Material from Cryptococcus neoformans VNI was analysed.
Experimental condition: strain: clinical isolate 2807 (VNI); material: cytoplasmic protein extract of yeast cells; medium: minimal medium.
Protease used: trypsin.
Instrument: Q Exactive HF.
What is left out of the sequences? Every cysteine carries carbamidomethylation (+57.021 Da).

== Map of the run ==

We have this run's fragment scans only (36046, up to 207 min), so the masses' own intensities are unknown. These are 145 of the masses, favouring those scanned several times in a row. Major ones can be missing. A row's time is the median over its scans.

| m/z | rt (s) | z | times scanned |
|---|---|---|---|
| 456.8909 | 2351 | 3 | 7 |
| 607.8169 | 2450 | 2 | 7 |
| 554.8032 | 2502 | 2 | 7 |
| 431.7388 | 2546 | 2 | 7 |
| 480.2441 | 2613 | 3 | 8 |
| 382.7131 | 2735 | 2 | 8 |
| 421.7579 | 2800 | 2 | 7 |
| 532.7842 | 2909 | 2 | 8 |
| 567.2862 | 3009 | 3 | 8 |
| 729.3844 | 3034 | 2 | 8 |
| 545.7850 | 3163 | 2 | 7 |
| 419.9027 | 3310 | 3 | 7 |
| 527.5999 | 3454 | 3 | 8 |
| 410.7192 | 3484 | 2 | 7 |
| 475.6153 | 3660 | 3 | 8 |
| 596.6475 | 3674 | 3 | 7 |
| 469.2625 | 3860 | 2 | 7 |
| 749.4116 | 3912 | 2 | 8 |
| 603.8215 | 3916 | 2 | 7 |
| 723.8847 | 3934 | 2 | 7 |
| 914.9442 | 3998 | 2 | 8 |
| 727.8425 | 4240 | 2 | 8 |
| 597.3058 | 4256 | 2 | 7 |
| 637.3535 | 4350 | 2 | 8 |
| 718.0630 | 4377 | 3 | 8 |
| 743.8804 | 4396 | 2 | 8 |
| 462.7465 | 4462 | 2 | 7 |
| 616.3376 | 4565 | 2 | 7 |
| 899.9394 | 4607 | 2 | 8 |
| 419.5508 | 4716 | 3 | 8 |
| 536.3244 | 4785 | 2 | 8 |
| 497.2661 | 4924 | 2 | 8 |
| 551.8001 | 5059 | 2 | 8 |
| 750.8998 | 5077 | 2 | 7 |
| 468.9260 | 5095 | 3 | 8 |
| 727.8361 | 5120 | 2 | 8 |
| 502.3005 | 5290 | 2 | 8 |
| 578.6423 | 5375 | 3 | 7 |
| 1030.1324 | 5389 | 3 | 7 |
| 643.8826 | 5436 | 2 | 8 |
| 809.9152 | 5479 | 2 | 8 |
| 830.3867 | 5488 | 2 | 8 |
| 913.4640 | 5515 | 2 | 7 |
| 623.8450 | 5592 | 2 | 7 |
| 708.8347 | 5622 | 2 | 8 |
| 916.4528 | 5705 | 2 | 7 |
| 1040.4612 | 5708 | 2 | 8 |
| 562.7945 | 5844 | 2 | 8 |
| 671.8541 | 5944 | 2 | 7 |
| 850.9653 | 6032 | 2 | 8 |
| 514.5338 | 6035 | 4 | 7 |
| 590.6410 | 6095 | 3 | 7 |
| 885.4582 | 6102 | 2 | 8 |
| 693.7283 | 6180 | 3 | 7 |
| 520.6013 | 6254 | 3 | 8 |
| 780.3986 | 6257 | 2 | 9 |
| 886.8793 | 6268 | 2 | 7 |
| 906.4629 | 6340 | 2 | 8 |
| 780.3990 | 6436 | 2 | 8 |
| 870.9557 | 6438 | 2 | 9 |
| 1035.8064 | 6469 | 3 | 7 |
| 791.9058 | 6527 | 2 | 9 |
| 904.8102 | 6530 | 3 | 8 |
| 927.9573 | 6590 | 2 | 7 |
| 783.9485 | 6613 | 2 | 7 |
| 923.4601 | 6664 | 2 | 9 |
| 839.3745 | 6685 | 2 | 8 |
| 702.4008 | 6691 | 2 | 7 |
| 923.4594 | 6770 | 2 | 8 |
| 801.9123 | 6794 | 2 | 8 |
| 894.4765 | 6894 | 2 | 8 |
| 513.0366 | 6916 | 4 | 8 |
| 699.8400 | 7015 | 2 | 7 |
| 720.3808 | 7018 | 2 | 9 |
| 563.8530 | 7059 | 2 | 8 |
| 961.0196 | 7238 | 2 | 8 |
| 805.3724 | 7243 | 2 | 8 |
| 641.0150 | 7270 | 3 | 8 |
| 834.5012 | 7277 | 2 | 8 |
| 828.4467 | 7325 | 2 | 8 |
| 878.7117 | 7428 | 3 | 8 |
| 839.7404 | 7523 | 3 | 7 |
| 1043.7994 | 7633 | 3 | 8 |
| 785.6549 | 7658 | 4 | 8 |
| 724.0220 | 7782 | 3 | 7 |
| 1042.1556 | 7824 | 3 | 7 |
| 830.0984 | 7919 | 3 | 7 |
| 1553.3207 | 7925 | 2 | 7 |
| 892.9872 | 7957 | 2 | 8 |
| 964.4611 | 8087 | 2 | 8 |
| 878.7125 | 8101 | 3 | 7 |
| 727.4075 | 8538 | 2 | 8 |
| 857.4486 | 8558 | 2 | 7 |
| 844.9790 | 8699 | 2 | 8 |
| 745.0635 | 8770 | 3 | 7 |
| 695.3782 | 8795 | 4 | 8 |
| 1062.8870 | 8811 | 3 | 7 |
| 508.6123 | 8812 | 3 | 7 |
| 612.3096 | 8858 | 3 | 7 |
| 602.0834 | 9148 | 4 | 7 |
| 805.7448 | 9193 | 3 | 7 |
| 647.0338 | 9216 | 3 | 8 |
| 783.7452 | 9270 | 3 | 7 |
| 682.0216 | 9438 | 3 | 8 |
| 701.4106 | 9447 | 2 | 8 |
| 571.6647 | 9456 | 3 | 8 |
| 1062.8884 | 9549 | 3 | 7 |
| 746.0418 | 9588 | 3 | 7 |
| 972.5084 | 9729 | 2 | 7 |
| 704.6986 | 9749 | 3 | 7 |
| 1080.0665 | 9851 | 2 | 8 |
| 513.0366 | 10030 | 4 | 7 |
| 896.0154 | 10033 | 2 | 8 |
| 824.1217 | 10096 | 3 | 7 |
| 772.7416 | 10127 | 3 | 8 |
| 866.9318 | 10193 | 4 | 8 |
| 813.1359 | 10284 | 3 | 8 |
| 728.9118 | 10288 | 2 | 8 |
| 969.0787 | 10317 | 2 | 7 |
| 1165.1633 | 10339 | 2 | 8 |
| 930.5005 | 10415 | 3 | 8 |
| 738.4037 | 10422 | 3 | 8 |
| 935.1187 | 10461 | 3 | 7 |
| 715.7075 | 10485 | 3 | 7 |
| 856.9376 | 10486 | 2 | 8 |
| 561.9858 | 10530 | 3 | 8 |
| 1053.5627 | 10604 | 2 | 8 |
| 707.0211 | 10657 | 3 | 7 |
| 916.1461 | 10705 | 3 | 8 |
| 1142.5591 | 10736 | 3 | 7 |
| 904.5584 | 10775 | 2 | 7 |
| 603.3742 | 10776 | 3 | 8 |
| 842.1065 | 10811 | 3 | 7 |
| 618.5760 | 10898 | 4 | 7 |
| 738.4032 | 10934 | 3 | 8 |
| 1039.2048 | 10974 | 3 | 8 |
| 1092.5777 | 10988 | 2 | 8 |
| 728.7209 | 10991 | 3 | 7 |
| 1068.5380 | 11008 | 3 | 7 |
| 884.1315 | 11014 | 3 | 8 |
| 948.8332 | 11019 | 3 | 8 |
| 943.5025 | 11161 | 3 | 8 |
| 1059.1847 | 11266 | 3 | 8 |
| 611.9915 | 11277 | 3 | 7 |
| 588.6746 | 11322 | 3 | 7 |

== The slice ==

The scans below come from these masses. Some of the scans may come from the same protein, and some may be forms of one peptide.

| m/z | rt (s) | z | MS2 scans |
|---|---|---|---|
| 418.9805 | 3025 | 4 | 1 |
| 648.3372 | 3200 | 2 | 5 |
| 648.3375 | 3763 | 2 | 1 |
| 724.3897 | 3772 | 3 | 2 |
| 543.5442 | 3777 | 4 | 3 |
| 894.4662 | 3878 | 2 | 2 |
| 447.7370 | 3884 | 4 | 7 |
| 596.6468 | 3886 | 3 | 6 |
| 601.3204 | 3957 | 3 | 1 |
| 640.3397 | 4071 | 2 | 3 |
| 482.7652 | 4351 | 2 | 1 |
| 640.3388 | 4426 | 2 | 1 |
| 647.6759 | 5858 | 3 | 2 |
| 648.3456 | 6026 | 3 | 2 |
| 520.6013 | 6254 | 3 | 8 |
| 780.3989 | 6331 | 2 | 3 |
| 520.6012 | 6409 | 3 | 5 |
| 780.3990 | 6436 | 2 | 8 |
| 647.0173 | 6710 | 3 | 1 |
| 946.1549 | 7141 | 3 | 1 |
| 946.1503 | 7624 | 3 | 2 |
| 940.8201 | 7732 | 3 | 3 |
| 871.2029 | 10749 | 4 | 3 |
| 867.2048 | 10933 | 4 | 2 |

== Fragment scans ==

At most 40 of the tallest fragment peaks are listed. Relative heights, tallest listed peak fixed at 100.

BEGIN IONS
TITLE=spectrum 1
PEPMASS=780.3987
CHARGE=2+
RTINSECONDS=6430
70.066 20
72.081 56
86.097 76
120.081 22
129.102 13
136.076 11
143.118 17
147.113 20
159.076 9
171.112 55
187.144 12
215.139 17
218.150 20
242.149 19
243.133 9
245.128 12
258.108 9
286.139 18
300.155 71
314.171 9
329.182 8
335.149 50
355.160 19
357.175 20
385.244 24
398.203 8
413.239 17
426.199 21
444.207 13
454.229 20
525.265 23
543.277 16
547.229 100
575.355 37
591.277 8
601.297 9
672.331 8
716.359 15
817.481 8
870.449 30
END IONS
Leading candidate: VADASVFPLIPDCR (confidence 0.99)
Fragment matches: 70.07 immonium P, 72.08 immonium V, 86.10 immonium L/I, 120.08 immonium F, 143.12 a2, 159.08 AS internal, 171.11 b2, 245.13 FP internal, 258.11 ADA internal, 286.14 b3, 329.18 a4, 335.15 y2, 357.18 b4, 426.20 b5-H2O, 444.21 b5, 525.27 b6-H2O, 543.28 b6, 547.23 y4, 672.33 b7-H2O, 870.45 y7

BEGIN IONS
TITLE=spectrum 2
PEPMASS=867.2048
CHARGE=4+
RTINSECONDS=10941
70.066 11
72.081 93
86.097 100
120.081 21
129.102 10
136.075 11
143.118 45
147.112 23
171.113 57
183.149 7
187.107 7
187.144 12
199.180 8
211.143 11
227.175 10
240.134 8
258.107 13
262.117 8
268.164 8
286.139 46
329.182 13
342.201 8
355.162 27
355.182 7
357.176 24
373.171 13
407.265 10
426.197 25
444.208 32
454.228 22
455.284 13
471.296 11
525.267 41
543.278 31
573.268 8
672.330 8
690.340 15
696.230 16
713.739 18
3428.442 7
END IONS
Against scan 1, the neutral mass is about 1906.01 Da heavier. The peaks in common include that scan's b2, b3, b4, b5 and b6.
Leading candidate: VADASVFPLIPDCRIQNVVYMVGEKAADFIK (confidence 0.90)
Fragment matches: 70.07 immonium P, 72.08 immonium V, 86.10 immonium L/I, 120.08 immonium F, 129.10 y1-H2O, 136.08 immonium Y, 143.12 a2, 147.11 y1, 171.11 b2, 183.15 PL-CO internal, 187.11 SV internal, 199.18 LI-CO internal, 211.14 PL internal, 227.18 LI internal, 258.11 ADA internal, 286.14 b3, 329.18 a4, 357.18 b4, 373.17 DASV internal, 407.27 y3, 426.20 b5-H2O, 444.21 b5, 471.30 FPLI internal, 525.27 b6-H2O, 543.28 b6, 672.33 b7-H2O, 690.34 b7

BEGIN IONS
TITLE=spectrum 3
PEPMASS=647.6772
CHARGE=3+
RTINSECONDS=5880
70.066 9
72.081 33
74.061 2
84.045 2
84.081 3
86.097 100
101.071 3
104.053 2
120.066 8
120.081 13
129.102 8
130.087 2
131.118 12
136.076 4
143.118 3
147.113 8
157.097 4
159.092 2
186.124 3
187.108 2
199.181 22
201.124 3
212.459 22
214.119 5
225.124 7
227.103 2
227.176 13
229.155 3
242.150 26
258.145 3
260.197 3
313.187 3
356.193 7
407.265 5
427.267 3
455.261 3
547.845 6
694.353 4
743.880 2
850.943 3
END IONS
Leading candidate: IQNVVYM(+15.99)VGEKAADFIK (confidence 0.90)
Fragment matches: 72.08 immonium V, 74.06 y1²⁺, 84.05 immonium E-H2O, 84.08 immonium K-NH3, 86.10 immonium L/I, 101.07 immonium Q, 104.05 immonium M, 120.08 immonium F, 129.10 y1-H2O, 130.09 y1-NH3, 136.08 immonium Y, 147.11 y1, 157.10 VG internal, 186.12 NV-CO internal, 214.12 NV internal, 225.12 b2-NH3, 242.15 b2, 258.15 EK internal, 260.20 y2, 313.19 NVV internal, 356.19 b3, 407.27 y3, 427.27 a4, 455.26 b4, 694.35 y12²⁺, 743.88 y13²⁺

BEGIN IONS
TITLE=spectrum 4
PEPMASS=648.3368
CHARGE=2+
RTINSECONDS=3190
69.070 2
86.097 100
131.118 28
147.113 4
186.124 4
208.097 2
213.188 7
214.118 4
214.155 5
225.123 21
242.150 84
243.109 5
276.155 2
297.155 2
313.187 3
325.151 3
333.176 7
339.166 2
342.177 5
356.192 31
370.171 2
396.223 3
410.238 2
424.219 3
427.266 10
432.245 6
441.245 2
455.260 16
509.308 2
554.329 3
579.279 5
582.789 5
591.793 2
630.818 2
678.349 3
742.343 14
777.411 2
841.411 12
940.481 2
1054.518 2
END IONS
Relative to scan 3, the neutral mass is about 645.35 Da lighter. The peaks in common include that scan's b2, b3, b4 and y1.
Leading candidate: IQNVVYM(+15.99)VGEK (confidence 0.99)
Fragment matches: 86.10 immonium L/I, 147.11 y1, 186.12 NV-CO internal, 214.12 NV internal, 214.16 a2, 225.12 b2-NH3, 242.15 b2, 243.11 QN internal, 276.16 y2, 313.19 NVV internal, 333.18 y3, 339.17 b3-NH3, 342.18 QNV internal, 356.19 b3, 427.27 a4, 432.25 y4, 441.25 QNVV internal, 455.26 b4, 554.33 b5, 579.28 y5, 582.79 y10-H2O²⁺, 591.79 y10²⁺, 678.35 y6-CH4SO, 742.34 y6, 777.41 y7-CH4SO, 841.41 y7, 940.48 y8, 1054.52 y9

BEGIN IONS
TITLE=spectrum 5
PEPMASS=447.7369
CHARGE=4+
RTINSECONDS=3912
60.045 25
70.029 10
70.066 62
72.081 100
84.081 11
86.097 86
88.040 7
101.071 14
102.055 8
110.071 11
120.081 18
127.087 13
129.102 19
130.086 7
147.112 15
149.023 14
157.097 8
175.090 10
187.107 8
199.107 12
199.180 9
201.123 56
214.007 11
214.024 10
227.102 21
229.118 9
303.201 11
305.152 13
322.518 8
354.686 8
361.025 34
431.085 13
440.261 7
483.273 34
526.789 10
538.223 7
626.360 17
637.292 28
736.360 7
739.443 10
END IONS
Leading candidate: DIDHGVVSPELSVHGVK (confidence 0.99)
Fragment matches: 60.05 immonium S, 70.07 immonium P, 72.08 immonium V, 84.08 immonium K-NH3, 86.10 immonium L/I, 88.04 a1, 102.06 immonium E, 110.07 immonium H, 129.10 y1-H2O, 130.09 y1-NH3, 147.11 y1, 157.10 GV internal, 187.11 VS internal, 199.11 PE-CO internal, 201.12 a2, 227.10 PE internal, 229.12 b2, 303.20 y3, 322.52 y9³⁺, 440.26 y4, 483.27 y9²⁺, 526.79 y10²⁺, 538.22 b5, 626.36 y6, 637.29 b6, 736.36 b7, 739.44 y7

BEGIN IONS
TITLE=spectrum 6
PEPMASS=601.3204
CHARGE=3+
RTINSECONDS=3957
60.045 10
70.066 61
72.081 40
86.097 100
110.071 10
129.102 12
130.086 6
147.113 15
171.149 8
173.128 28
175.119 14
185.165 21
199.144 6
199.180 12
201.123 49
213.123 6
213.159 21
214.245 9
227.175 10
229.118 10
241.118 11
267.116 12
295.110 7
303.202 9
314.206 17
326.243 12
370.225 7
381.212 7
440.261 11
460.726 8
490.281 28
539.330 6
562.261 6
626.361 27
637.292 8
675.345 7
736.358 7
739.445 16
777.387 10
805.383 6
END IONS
Compared with scan 5, the neutral mass is about 14.02 Da heavier. The peaks in common include scan 5's b2, b6, b7, y1, y3, y4, y6 and y7. Moved by the same mass, divided by the ion's charge: that scan's y9²⁺ to 490.28.
Leading candidate: DIDHGVVSPE(+14.02)LSVHGVK (confidence 0.90)
Fragment matches: 60.05 immonium S, 70.07 immonium P, 72.08 immonium V, 86.10 immonium L/I, 110.07 immonium H, 129.10 y1-H2O, 130.09 y1-NH3, 147.11 y1, 171.15 VV-CO internal, 199.14 VV internal, 201.12 a2, 213.12 PE(+14.02)-CO internal, 229.12 b2, 241.12 PE(+14.02) internal, 303.20 y3, 370.23 y7²⁺, 440.26 y4, 460.73 b9²⁺, 490.28 y9²⁺, 539.33 y5, 626.36 y6, 637.29 b6, 736.36 b7, 739.45 y7, 805.38 b8-H2O

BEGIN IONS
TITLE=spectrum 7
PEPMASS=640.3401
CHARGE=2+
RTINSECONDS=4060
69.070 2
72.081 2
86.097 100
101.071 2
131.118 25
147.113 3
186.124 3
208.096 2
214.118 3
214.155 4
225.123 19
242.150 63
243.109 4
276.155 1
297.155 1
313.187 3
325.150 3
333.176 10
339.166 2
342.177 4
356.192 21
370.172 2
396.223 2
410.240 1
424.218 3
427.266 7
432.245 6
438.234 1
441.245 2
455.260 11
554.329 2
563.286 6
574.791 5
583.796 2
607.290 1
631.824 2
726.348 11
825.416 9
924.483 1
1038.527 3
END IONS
Compared with scan 4, this peptide measures about 15.99 Da lighter. Shared peaks include scan 4's b2, b3, b4, b5, y1, y2, y3 and y4. Moved by the same mass: scan 4's y5 to 563.29, y6 to 726.35, y7 to 825.42, y8 to 924.48, y9 to 1038.53.
Leading candidate: IQNVVYMVGEK (confidence 0.99)
Fragment matches: 72.08 immonium V, 86.10 immonium L/I, 101.07 immonium Q, 147.11 y1, 186.12 NV-CO internal, 214.12 NV internal, 214.16 a2, 225.12 b2-NH3, 242.15 b2, 243.11 QN internal, 276.16 y2, 313.19 NVV internal, 333.18 y3, 339.17 b3-NH3, 342.18 QNV internal, 356.19 b3, 427.27 a4, 432.25 y4, 438.23 b4-NH3, 441.25 QNVV internal, 455.26 b4, 554.33 b5, 563.29 y5, 574.79 y10-H2O²⁺, 583.80 y10²⁺, 631.82 prec-NH3²⁺, 726.35 y6, 825.42 y7, 924.48 y8, 1038.53 y9

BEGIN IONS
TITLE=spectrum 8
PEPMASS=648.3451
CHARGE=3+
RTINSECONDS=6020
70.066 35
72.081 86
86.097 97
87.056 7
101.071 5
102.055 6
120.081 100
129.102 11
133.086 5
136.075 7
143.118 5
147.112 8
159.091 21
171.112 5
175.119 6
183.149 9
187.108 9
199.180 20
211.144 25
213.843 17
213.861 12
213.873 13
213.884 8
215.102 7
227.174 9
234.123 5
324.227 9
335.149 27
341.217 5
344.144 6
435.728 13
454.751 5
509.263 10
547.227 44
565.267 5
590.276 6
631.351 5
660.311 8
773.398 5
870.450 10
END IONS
Relative to scan 1, the neutral mass is about 383.23 Da heavier. Recurring here: scan 1's y2, y4 and y7.
Leading candidate: NLRVADASVFPLIPDCR (confidence 0.90)
Fragment matches: 70.07 immonium P, 72.08 immonium V, 86.10 immonium L/I, 87.06 a1, 120.08 immonium F, 143.12 VA-CO internal, 171.11 VA internal, 175.12 y1, 183.15 PL-CO internal, 187.11 SV internal, 199.18 LI-CO internal, 211.14 PL internal, 227.17 LI internal, 324.23 PLI internal, 335.15 y2, 435.73 y7²⁺, 454.75 b9-H2O²⁺, 509.26 y8²⁺, 547.23 y4, 660.31 y5, 773.40 y6, 870.45 y7

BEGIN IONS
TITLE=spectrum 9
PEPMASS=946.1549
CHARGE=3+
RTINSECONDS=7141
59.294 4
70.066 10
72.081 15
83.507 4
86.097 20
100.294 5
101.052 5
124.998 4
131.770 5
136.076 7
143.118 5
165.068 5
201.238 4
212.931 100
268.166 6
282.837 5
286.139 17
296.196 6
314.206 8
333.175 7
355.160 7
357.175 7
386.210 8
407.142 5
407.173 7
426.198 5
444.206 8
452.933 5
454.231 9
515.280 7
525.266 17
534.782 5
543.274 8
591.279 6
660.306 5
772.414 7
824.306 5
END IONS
Against scan 2, this peptide measures about 629.35 Da lighter. Shared peaks include that scan's b3, b4, b5 and b6.
Leading candidate: VADASVFPLIPDCRIQNVVYM(+15.99)VGEK (confidence 0.60)
Fragment matches: 70.07 immonium P, 72.08 immonium V, 86.10 immonium L/I, 136.08 immonium Y, 143.12 a2, 286.14 b3, 333.18 y3, 357.18 b4, 426.20 b5-H2O, 444.21 b5, 515.28 a6, 525.27 b6-H2O, 543.27 b6

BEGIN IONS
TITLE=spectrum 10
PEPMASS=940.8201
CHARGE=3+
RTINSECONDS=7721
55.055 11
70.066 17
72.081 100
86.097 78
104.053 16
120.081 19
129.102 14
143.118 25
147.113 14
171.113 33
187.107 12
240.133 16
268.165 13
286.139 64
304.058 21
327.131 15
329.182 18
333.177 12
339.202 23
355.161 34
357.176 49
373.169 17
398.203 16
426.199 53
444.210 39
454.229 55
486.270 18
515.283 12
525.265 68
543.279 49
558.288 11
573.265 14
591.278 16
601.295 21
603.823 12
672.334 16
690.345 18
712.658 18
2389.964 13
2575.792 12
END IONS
Compared with scan 2, this peptide measures about 645.35 Da lighter. Shared peaks include that scan's b2, b3, b4, b5, b6, b7 and y1.
Leading candidate: VADASVFPLIPDCRIQNVVYMVGEK (confidence 0.90)
Fragment matches: 70.07 immonium P, 72.08 immonium V, 86.10 immonium L/I, 104.05 immonium M, 120.08 immonium F, 129.10 y1-H2O, 143.12 a2, 147.11 y1, 171.11 b2, 187.11 SV internal, 286.14 b3, 329.18 a4, 333.18 y3, 355.16 y6-NH3²⁺, 357.18 b4, 373.17 DASV internal, 426.20 b5-H2O, 444.21 b5, 454.23 y8-NH3²⁺, 515.28 a6, 525.27 b6-H2O, 543.28 b6, 672.33 b7-H2O, 690.35 b7

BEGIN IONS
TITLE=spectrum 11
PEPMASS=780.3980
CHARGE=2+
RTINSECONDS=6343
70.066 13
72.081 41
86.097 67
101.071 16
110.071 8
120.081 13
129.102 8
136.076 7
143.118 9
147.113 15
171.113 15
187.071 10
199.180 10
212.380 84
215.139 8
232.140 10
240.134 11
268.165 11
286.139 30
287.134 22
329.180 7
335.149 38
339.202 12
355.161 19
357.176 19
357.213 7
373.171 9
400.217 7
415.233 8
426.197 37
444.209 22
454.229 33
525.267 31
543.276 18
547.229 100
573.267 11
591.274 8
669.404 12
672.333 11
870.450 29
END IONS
The same precursor as scan 1. The peaks in common include that scan's b2, b3, b4, b5, b6, y2, y4 and y7.
Leading candidate: VADASVFPLIPDCR (confidence 0.99)
Fragment matches: 70.07 immonium P, 72.08 immonium V, 86.10 immonium L/I, 120.08 immonium F, 143.12 a2, 171.11 b2, 187.07 AD internal, 286.14 b3, 329.18 a4, 335.15 y2, 357.18 b4, 373.17 DASV internal, 426.20 b5-H2O, 444.21 b5, 525.27 b6-H2O, 543.28 b6, 547.23 y4, 672.33 b7-H2O, 870.45 y7

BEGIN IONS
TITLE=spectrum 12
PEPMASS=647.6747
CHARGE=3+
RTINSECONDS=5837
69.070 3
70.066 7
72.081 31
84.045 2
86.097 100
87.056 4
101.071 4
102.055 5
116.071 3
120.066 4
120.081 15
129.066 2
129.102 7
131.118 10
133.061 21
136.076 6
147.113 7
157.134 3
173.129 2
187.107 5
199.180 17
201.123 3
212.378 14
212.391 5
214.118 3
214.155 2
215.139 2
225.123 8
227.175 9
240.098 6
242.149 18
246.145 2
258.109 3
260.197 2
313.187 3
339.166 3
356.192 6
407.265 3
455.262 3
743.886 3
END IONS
Same precursor as scan 3. Shared peaks include scan 3's b2, b3, b4, y1, y2, y3 and y13²⁺.
Leading candidate: IQNVVYM(+15.99)VGEKAADFIK (confidence 0.90)
Fragment matches: 72.08 immonium V, 84.05 immonium E-H2O, 86.10 immonium L/I, 87.06 immonium N, 101.07 immonium Q, 102.06 immonium E, 120.08 immonium F, 129.10 y1-H2O, 136.08 immonium Y, 147.11 y1, 214.12 NV internal, 214.16 a2, 225.12 b2-NH3, 242.15 b2, 258.11 AAD internal, 260.20 y2, 313.19 NVV internal, 339.17 b3-NH3, 356.19 b3, 407.27 y3, 455.26 b4, 743.89 y13²⁺

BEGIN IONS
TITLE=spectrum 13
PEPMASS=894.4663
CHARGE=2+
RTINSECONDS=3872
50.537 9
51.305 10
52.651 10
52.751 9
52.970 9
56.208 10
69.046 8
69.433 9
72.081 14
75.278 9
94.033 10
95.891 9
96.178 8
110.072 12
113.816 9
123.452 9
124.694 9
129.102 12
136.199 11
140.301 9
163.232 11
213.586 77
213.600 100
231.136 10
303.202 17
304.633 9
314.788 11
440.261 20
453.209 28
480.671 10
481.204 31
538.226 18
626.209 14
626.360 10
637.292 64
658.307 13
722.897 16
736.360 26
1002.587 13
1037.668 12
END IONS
The same neutral mass as scan 5, in a different charge state. The peaks in common include scan 5's b5, b6, b7, y3, y4 and y6.
Leading candidate: DIDHGVVSPELSVHGVK (confidence 0.99)
Fragment matches: 72.08 immonium V, 110.07 immonium H, 129.10 y1-H2O, 303.20 y3, 440.26 y4, 453.21 a4, 481.20 b4, 538.23 b5, 626.36 y6, 637.29 b6, 722.90 y14²⁺, 736.36 b7

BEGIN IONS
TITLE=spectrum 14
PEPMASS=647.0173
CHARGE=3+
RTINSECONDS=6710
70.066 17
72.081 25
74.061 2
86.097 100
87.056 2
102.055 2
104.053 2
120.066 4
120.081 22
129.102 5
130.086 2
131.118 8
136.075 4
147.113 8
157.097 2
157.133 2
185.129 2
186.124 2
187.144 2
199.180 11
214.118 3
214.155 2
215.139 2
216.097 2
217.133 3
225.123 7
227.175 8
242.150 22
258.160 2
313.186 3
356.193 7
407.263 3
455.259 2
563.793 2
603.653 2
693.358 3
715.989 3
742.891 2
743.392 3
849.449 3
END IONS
Leading candidate: IQNVVYMVGE(+14.02)KAADFIK (confidence 0.30)
Fragment matches: 72.08 immonium V, 74.06 y1²⁺, 86.10 immonium L/I, 87.06 immonium N, 104.05 immonium M, 120.08 immonium F, 129.10 y1-H2O, 130.09 y1-NH3, 136.08 immonium Y, 147.11 y1, 157.10 VG internal, 186.12 NV-CO internal, 214.12 NV internal, 214.16 a2, 225.12 b2-NH3, 242.15 b2, 313.19 NVV internal, 356.19 b3, 407.26 y3, 455.26 b4, 693.36 y12²⁺, 742.89 y13²⁺, 743.39 y13²⁺ 13C, 849.45 y15²⁺

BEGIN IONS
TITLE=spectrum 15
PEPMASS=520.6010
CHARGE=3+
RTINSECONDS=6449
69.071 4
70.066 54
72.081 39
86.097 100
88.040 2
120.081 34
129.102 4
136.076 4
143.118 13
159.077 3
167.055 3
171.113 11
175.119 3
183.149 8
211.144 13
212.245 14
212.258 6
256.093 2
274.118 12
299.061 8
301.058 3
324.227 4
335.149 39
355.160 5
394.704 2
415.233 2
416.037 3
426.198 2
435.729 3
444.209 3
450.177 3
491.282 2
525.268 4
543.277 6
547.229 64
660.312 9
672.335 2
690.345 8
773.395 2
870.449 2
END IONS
Same neutral mass as scan 11, at another charge, but 2 min later. Recurring here: that scan's b2, b5, b6, y2, y4 and y7.
Leading candidate: VADASVFPLIPDCR (confidence 0.99)
Fragment matches: 70.07 immonium P, 72.08 immonium V, 86.10 immonium L/I, 88.04 immonium D, 120.08 immonium F, 143.12 a2, 159.08 AS internal, 171.11 b2, 175.12 y1, 183.15 PL-CO internal, 211.14 PL internal, 274.12 y4²⁺, 324.23 PLI internal, 335.15 y2, 426.20 b5-H2O, 435.73 y7²⁺, 444.21 b5, 450.18 y3, 525.27 b6-H2O, 543.28 b6, 547.23 y4, 660.31 y5, 672.34 b7-H2O, 690.35 b7, 773.40 y6, 870.45 y7

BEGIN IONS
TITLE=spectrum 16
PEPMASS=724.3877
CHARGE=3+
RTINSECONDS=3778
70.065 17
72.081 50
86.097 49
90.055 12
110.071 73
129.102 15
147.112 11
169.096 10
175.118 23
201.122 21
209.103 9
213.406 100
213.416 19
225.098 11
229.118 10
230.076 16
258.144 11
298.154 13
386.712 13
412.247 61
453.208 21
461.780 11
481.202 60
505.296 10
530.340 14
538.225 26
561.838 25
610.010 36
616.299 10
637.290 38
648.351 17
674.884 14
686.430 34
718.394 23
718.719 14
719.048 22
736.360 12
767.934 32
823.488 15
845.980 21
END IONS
Relative to scan 5, the neutral mass is about 383.22 Da heavier. The peaks in common include that scan's b2, b5, b6 and b7. Moved by the same mass, divided by the ion's charge: scan 5's y1 to 530.34 (y4 here), y3 to 686.43 (y6 here), y4 to 823.49 (y7 here), y9²⁺ to 674.88 (y12²⁺ here), y10²⁺ to 718.39 (y13²⁺ here).
Leading candidate: DIDHGVVSPELSVHGVKNLR (confidence 0.99)
Fragment matches: 70.07 immonium P, 72.08 immonium V, 86.10 immonium L/I, 110.07 immonium H, 175.12 y1, 201.12 a2, 229.12 b2, 412.25 y7²⁺, 453.21 a4, 461.78 y8²⁺, 481.20 b4, 505.30 y9²⁺, 530.34 y4, 538.23 b5, 561.84 y10²⁺, 610.01 y17³⁺, 616.30 b12-H2O²⁺, 637.29 b6, 648.35 y18³⁺, 674.88 y12²⁺, 686.43 y6, 718.39 y13²⁺, 718.72 prec-NH3³⁺, 719.05 prec-NH3³⁺ 13C, 736.36 b7, 767.93 y14²⁺, 823.49 y7, 845.98 y16²⁺

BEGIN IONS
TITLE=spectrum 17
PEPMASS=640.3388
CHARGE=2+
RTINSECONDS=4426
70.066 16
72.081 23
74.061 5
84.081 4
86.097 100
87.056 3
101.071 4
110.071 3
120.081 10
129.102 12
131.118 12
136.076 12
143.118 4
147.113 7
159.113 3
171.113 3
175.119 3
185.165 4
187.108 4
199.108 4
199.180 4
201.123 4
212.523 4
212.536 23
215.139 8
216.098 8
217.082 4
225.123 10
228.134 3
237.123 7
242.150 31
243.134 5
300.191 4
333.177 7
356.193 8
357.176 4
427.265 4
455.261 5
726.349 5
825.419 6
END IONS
Same precursor as scan 7, but 6 min later. The peaks in common include scan 7's b2, b3, b4, y1, y3, y6 and y7.
Leading candidate: IQNVVYMVGEK (confidence 0.99)
Fragment matches: 72.08 immonium V, 84.08 immonium K-NH3, 86.10 immonium L/I, 87.06 immonium N, 101.07 immonium Q, 129.10 y1-H2O, 136.08 immonium Y, 147.11 y1, 225.12 b2-NH3, 242.15 b2, 333.18 y3, 356.19 b3, 427.27 a4, 455.26 b4, 726.35 y6, 825.42 y7

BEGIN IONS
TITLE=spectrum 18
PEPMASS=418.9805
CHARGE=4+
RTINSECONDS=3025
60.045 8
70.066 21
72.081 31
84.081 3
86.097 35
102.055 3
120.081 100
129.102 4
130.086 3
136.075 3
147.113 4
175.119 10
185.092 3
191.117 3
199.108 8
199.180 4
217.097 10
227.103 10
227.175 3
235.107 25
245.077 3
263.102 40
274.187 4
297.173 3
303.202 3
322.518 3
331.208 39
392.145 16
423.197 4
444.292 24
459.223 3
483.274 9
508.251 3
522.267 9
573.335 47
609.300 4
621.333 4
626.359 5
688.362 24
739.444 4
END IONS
Compared with scan 13, the neutral mass is about 115.03 Da lighter. Shared peaks include that scan's y3 and y6. Moved by the same mass: that scan's b5 to 423.20 (b4 here), b6 to 522.27 (b5 here), b7 to 621.33 (b6 here).
Leading candidate: IDHGVVSPELSVHGVK (confidence 0.98)
Fragment matches: 60.05 immonium S, 70.07 immonium P, 72.08 immonium V, 84.08 immonium K-NH3, 86.10 immonium L/I, 102.06 immonium E, 129.10 y1-H2O, 130.09 y1-NH3, 147.11 y1, 303.20 y3, 322.52 y9³⁺, 423.20 b4, 483.27 y9²⁺, 522.27 b5, 621.33 b6, 626.36 y6, 739.44 y7

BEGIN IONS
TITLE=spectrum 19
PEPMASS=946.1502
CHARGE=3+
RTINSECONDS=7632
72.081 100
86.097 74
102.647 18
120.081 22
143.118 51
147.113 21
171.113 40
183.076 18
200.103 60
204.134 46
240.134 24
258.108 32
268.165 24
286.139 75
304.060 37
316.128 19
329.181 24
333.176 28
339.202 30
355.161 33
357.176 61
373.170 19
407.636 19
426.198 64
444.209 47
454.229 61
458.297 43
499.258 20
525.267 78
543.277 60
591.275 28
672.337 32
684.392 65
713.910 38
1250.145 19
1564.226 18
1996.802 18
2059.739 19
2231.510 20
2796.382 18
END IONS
Compared with scan 10, this peptide measures about 15.99 Da heavier. The peaks in common include that scan's b2, b3, b4, b5, b6, y1 and y3.
Leading candidate: VADASVFPLIPDCRIQNVVYM(+15.99)VGEK (confidence 0.90)
Fragment matches: 72.08 immonium V, 86.10 immonium L/I, 120.08 immonium F, 143.12 a2, 147.11 y1, 171.11 b2, 258.11 ADA internal, 286.14 b3, 329.18 a4, 333.18 y3, 357.18 b4, 373.17 DASV internal, 426.20 b5-H2O, 444.21 b5, 525.27 b6-H2O, 543.28 b6, 672.34 b7-H2O

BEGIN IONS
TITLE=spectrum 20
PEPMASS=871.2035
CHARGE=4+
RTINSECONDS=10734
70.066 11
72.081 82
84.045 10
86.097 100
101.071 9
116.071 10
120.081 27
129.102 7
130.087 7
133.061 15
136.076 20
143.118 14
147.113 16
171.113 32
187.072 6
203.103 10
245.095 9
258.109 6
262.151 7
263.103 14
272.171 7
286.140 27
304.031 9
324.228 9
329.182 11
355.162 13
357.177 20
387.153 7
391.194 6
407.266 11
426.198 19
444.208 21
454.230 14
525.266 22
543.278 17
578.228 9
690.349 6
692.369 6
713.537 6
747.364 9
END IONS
Compared with scan 2, this peptide measures about 15.99 Da heavier. Recurring here: that scan's b2, b3, b4, b5, b6, b7, y1 and y3.
Leading candidate: VADASVFPLIPDCRIQNVVYM(+15.99)VGEKAADFIK (confidence 0.90)
Fragment matches: 70.07 immonium P, 72.08 immonium V, 84.05 immonium E-H2O, 86.10 immonium L/I, 101.07 immonium Q, 120.08 immonium F, 129.10 y1-H2O, 130.09 y1-NH3, 136.08 immonium Y, 143.12 a2, 147.11 y1, 171.11 b2, 187.07 AD internal, 258.11 ADA internal, 263.10 DF internal, 286.14 b3, 324.23 PLI internal, 329.18 a4, 357.18 b4, 407.27 y3, 426.20 b5-H2O, 444.21 b5, 525.27 b6-H2O, 543.28 b6, 690.35 b7

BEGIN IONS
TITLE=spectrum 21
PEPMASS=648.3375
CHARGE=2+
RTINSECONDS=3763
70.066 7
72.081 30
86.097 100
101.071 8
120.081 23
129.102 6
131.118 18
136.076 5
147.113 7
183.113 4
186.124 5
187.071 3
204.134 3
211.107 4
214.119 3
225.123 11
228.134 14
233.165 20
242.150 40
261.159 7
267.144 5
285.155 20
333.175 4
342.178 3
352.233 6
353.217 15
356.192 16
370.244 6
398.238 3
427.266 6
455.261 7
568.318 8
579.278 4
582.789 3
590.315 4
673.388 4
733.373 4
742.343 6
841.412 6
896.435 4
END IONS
The same precursor as scan 4, but 10 min later. Shared peaks include that scan's b2, b3, b4, y1, y3, y5, y6 and y7.
Leading candidate: IQNVVYM(+15.99)VGEK (confidence 0.98)
Fragment matches: 72.08 immonium V, 86.10 immonium L/I, 101.07 immonium Q, 129.10 y1-H2O, 136.08 immonium Y, 147.11 y1, 186.12 NV-CO internal, 187.07 GE internal, 214.12 NV internal, 225.12 b2-NH3, 242.15 b2, 333.18 y3, 342.18 QNV internal, 356.19 b3, 427.27 a4, 455.26 b4, 579.28 y5, 582.79 y10-H2O²⁺, 742.34 y6, 841.41 y7

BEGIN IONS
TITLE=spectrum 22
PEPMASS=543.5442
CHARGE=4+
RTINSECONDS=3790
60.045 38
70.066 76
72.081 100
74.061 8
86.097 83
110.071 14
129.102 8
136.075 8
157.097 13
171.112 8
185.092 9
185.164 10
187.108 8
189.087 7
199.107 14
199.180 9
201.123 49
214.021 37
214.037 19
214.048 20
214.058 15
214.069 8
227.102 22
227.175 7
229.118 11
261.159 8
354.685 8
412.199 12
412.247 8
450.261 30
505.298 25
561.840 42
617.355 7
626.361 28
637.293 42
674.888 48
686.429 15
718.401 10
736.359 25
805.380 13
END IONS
Same neutral mass as scan 16, in a different charge state and at about the same time. The peaks in common include scan 16's b6, b7, y6, y7²⁺, y9²⁺, y10²⁺, y12²⁺ and y13²⁺.
Leading candidate: DIDHGVVSPELSVHGVKNLR (confidence 0.90)
Fragment matches: 60.05 immonium S, 70.07 immonium P, 72.08 immonium V, 86.10 immonium L/I, 110.07 immonium H, 129.10 GV-CO internal, 157.10 GV internal, 185.09 SP internal, 187.11 VS internal, 199.11 PE-CO internal, 201.12 a2, 227.10 PE internal, 229.12 b2, 412.20 b8²⁺, 412.25 y7²⁺, 450.26 y12³⁺, 505.30 y9²⁺, 561.84 y10²⁺, 617.36 y11-H2O²⁺, 626.36 y11²⁺, 637.29 b6, 674.89 y12²⁺, 686.43 y6, 718.40 y13²⁺, 736.36 b7, 805.38 b8-H2O

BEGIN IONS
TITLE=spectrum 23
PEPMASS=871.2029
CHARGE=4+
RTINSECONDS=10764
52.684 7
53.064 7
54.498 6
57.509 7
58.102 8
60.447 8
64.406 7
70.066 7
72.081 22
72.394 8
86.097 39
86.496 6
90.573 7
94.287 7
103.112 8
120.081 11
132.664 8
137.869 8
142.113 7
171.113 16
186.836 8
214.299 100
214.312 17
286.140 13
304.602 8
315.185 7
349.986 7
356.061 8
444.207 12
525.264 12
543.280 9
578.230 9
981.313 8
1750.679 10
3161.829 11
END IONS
Same precursor as scan 20. Shared peaks include that scan's b2, b3, b5 and b6.
Leading candidate: VADASVFPLIPDCRIQNVVYM(+15.99)VGEKAADFIK (confidence 0.60)
Fragment matches: 70.07 immonium P, 72.08 immonium V, 86.10 immonium L/I, 120.08 immonium F, 171.11 b2, 286.14 b3, 444.21 b5, 525.26 b6-H2O, 543.28 b6

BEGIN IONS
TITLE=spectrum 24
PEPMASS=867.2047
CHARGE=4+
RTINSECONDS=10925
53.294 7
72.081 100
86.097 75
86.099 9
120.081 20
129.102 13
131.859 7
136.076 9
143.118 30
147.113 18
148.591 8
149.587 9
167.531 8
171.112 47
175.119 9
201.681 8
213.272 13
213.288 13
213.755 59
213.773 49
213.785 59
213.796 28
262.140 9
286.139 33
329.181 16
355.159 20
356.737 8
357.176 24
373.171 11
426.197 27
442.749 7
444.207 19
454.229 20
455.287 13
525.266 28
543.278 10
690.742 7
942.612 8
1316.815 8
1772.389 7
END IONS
The same precursor as scan 2 and at about the same time. Shared peaks include that scan's b2, b3, b4, b5, b6 and y1.
Leading candidate: VADASVFPLIPDCRIQNVVYMVGEKAADFIK (confidence 0.60)
Fragment matches: 72.08 immonium V, 86.10 immonium L/I, 120.08 immonium F, 129.10 y1-H2O, 136.08 immonium Y, 143.12 a2, 147.11 y1, 171.11 b2, 286.14 b3, 329.18 a4, 357.18 b4, 373.17 DASV internal, 426.20 b5-H2O, 444.21 b5, 525.27 b6-H2O, 543.28 b6

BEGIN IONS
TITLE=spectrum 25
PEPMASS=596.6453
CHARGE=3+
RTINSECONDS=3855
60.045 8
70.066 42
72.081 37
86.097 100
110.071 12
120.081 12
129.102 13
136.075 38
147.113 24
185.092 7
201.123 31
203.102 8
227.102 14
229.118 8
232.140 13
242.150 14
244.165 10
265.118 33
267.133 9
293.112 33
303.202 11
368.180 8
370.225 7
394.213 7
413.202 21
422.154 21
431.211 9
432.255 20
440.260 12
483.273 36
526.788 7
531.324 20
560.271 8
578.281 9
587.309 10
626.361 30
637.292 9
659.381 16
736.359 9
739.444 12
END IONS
Same neutral mass as scan 13, in a different charge state and at about the same time. Shared peaks include that scan's b6, b7, y3, y4 and y6.
Leading candidate: DIDHGVVSPELSVHGVK (confidence 0.99)
Fragment matches: 60.05 immonium S, 70.07 immonium P, 72.08 immonium V, 86.10 immonium L/I, 110.07 immonium H, 129.10 y1-H2O, 147.11 y1, 185.09 SP internal, 201.12 a2, 227.10 PE internal, 229.12 b2, 303.20 y3, 370.23 y7²⁺, 413.20 VSPE internal, 440.26 y4, 483.27 y9²⁺, 526.79 y10²⁺, 626.36 y6, 637.29 b6, 736.36 b7, 739.44 y7

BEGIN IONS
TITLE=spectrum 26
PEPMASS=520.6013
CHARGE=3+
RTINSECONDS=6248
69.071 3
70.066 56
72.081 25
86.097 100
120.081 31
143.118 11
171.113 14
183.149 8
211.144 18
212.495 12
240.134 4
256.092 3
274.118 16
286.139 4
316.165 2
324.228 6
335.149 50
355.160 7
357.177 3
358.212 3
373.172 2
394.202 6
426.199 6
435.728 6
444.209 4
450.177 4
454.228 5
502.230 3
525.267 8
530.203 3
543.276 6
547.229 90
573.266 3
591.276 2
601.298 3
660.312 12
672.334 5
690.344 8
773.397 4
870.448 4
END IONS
Same neutral mass as scan 11, in a different charge state, but 2 min earlier. Recurring here: that scan's b2, b3, b4, b5, b6, y2, y4 and y7.
Leading candidate: VADASVFPLIPDCR (confidence 0.99)
Fragment matches: 70.07 immonium P, 72.08 immonium V, 86.10 immonium L/I, 120.08 immonium F, 143.12 a2, 171.11 b2, 183.15 PL-CO internal, 211.14 PL internal, 274.12 y4²⁺, 286.14 b3, 324.23 PLI internal, 335.15 y2, 357.18 b4, 358.21 FPL internal, 373.17 DASV internal, 426.20 b5-H2O, 435.73 y7²⁺, 444.21 b5, 450.18 y3, 525.27 b6-H2O, 530.20 y4-NH3, 543.28 b6, 547.23 y4, 660.31 y5, 672.33 b7-H2O, 690.34 b7, 773.40 y6, 870.45 y7

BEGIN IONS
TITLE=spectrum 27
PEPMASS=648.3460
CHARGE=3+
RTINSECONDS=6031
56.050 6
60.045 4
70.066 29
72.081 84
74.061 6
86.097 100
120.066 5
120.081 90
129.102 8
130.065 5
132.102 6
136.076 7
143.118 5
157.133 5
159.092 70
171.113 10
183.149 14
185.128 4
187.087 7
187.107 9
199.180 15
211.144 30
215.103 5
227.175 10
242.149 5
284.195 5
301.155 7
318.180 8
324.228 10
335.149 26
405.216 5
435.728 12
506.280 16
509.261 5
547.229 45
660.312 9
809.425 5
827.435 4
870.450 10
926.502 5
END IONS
Same precursor as scan 8 and at about the same time. Recurring here: scan 8's y2, y4, y5, y7, y7²⁺ and y8²⁺.
Leading candidate: NLRVADASVFPLIPDCR (confidence 0.90)
Fragment matches: 60.05 immonium S, 70.07 immonium P, 72.08 immonium V, 86.10 immonium L/I, 120.08 immonium F, 143.12 VA-CO internal, 171.11 VA internal, 183.15 PL-CO internal, 187.11 SV internal, 199.18 LI-CO internal, 211.14 PL internal, 227.18 LI internal, 324.23 PLI internal, 335.15 y2, 405.22 b8-H2O²⁺, 435.73 y7²⁺, 509.26 y8²⁺, 547.23 y4, 660.31 y5, 809.43 b8-H2O, 827.44 b8, 870.45 y7, 926.50 b9

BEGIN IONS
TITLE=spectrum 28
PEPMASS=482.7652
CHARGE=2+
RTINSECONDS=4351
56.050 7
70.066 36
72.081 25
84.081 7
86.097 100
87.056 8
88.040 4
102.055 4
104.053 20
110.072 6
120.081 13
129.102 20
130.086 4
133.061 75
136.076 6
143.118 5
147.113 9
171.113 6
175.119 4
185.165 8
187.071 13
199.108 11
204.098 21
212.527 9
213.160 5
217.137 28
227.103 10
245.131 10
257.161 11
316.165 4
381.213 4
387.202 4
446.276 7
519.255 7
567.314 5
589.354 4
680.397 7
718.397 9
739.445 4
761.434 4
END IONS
Leading candidate: unidentified

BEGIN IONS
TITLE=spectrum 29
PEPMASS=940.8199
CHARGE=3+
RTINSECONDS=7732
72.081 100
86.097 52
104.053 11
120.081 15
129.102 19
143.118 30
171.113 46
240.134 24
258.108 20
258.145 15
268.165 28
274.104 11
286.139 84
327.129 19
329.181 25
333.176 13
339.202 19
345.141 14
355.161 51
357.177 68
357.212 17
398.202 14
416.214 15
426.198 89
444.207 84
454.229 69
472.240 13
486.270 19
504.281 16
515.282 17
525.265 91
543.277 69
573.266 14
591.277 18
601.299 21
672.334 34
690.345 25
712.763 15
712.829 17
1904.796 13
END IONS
The same precursor as scan 10 and at about the same time. Shared peaks include that scan's b2, b3, b4, b5, b6, b7 and y3.
Leading candidate: VADASVFPLIPDCRIQNVVYMVGEK (confidence 0.90)
Fragment matches: 72.08 immonium V, 86.10 immonium L/I, 104.05 immonium M, 120.08 immonium F, 129.10 y1-H2O, 143.12 a2, 171.11 b2, 258.11 ADA internal, 258.15 a3, 274.10 DAS internal, 286.14 b3, 329.18 a4, 333.18 y3, 345.14 ADAS internal, 355.16 y6-NH3²⁺, 357.18 b4, 416.21 a5, 426.20 b5-H2O, 444.21 b5, 454.23 y8-NH3²⁺, 515.28 a6, 525.27 b6-H2O, 543.28 b6, 672.33 b7-H2O, 690.35 b7

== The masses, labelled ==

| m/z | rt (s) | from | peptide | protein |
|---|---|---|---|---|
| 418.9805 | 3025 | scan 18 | IDHGVVSPELSVHGVK | Glucose-methanol-choline oxidoreductase (J9VS38) |
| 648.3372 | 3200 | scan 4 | IQNVVYM(+15.99)VGEK | Glucose-methanol-choline oxidoreductase (J9VS38) |
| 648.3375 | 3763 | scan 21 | IQNVVYM(+15.99)VGEK | Glucose-methanol-choline oxidoreductase (J9VS38) |
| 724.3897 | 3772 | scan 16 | DIDHGVVSPELSVHGVKNLR | Glucose-methanol-choline oxidoreductase (J9VS38) |
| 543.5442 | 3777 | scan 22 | DIDHGVVSPELSVHGVKNLR | Glucose-methanol-choline oxidoreductase (J9VS38) |
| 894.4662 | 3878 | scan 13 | DIDHGVVSPELSVHGVK | Glucose-methanol-choline oxidoreductase (J9VS38) |
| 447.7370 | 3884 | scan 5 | DIDHGVVSPELSVHGVK | Glucose-methanol-choline oxidoreductase (J9VS38) |
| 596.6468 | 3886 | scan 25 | DIDHGVVSPELSVHGVK | Glucose-methanol-choline oxidoreductase (J9VS38) |
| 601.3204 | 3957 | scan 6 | DIDHGVVSPE(+14.02)LSVHGVK | Glucose-methanol-choline oxidoreductase (J9VS38) |
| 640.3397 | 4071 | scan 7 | IQNVVYMVGEK | Glucose-methanol-choline oxidoreductase (J9VS38) |
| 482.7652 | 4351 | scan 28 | unassigned | - |
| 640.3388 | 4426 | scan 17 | IQNVVYMVGEK | Glucose-methanol-choline oxidoreductase (J9VS38) |
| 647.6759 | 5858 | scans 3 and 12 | IQNVVYM(+15.99)VGEKAADFIK | Glucose-methanol-choline oxidoreductase (J9VS38) |
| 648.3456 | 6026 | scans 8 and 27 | NLRVADASVFPLIPDCR | Glucose-methanol-choline oxidoreductase (J9VS38) |
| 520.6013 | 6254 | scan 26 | VADASVFPLIPDCR | Glucose-methanol-choline oxidoreductase (J9VS38) |
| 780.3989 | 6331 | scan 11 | VADASVFPLIPDCR | Glucose-methanol-choline oxidoreductase (J9VS38) |
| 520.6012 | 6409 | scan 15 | VADASVFPLIPDCR | Glucose-methanol-choline oxidoreductase (J9VS38) |
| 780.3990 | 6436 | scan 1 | VADASVFPLIPDCR | Glucose-methanol-choline oxidoreductase (J9VS38) |
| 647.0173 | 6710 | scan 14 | IQNVVYMVGE(+14.02)KAADFIK (only a guess) | Glucose-methanol-choline oxidoreductase (J9VS38), if the peptide is right |
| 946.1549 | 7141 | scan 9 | VADASVFPLIPDCRIQNVVYM(+15.99)VGEK (uncertain) | Glucose-methanol-choline oxidoreductase (J9VS38), if the peptide is right |
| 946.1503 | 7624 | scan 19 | VADASVFPLIPDCRIQNVVYM(+15.99)VGEK | Glucose-methanol-choline oxidoreductase (J9VS38) |
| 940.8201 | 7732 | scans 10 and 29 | VADASVFPLIPDCRIQNVVYMVGEK | Glucose-methanol-choline oxidoreductase (J9VS38) |
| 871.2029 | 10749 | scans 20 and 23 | VADASVFPLIPDCRIQNVVYM(+15.99)VGEKAADFIK | Glucose-methanol-choline oxidoreductase (J9VS38) |
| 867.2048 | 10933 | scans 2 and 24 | VADASVFPLIPDCRIQNVVYMVGEKAADFIK | Glucose-methanol-choline oxidoreductase (J9VS38) |

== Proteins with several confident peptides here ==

- Scans 1, 2, 3, 4, 5, 6, 7, 8, 10, 11, 12, 13, 15, 16, 17, 18, 19, 20, 21, 22, 25, 26, 27 and 29: 9 peptides of Glucose-methanol-choline oxidoreductase (CNAG_05258, J9VS38). These scans cover residues 527-577 of its 588 residues. Scans 9, 14, 23 and 24 may belong here too.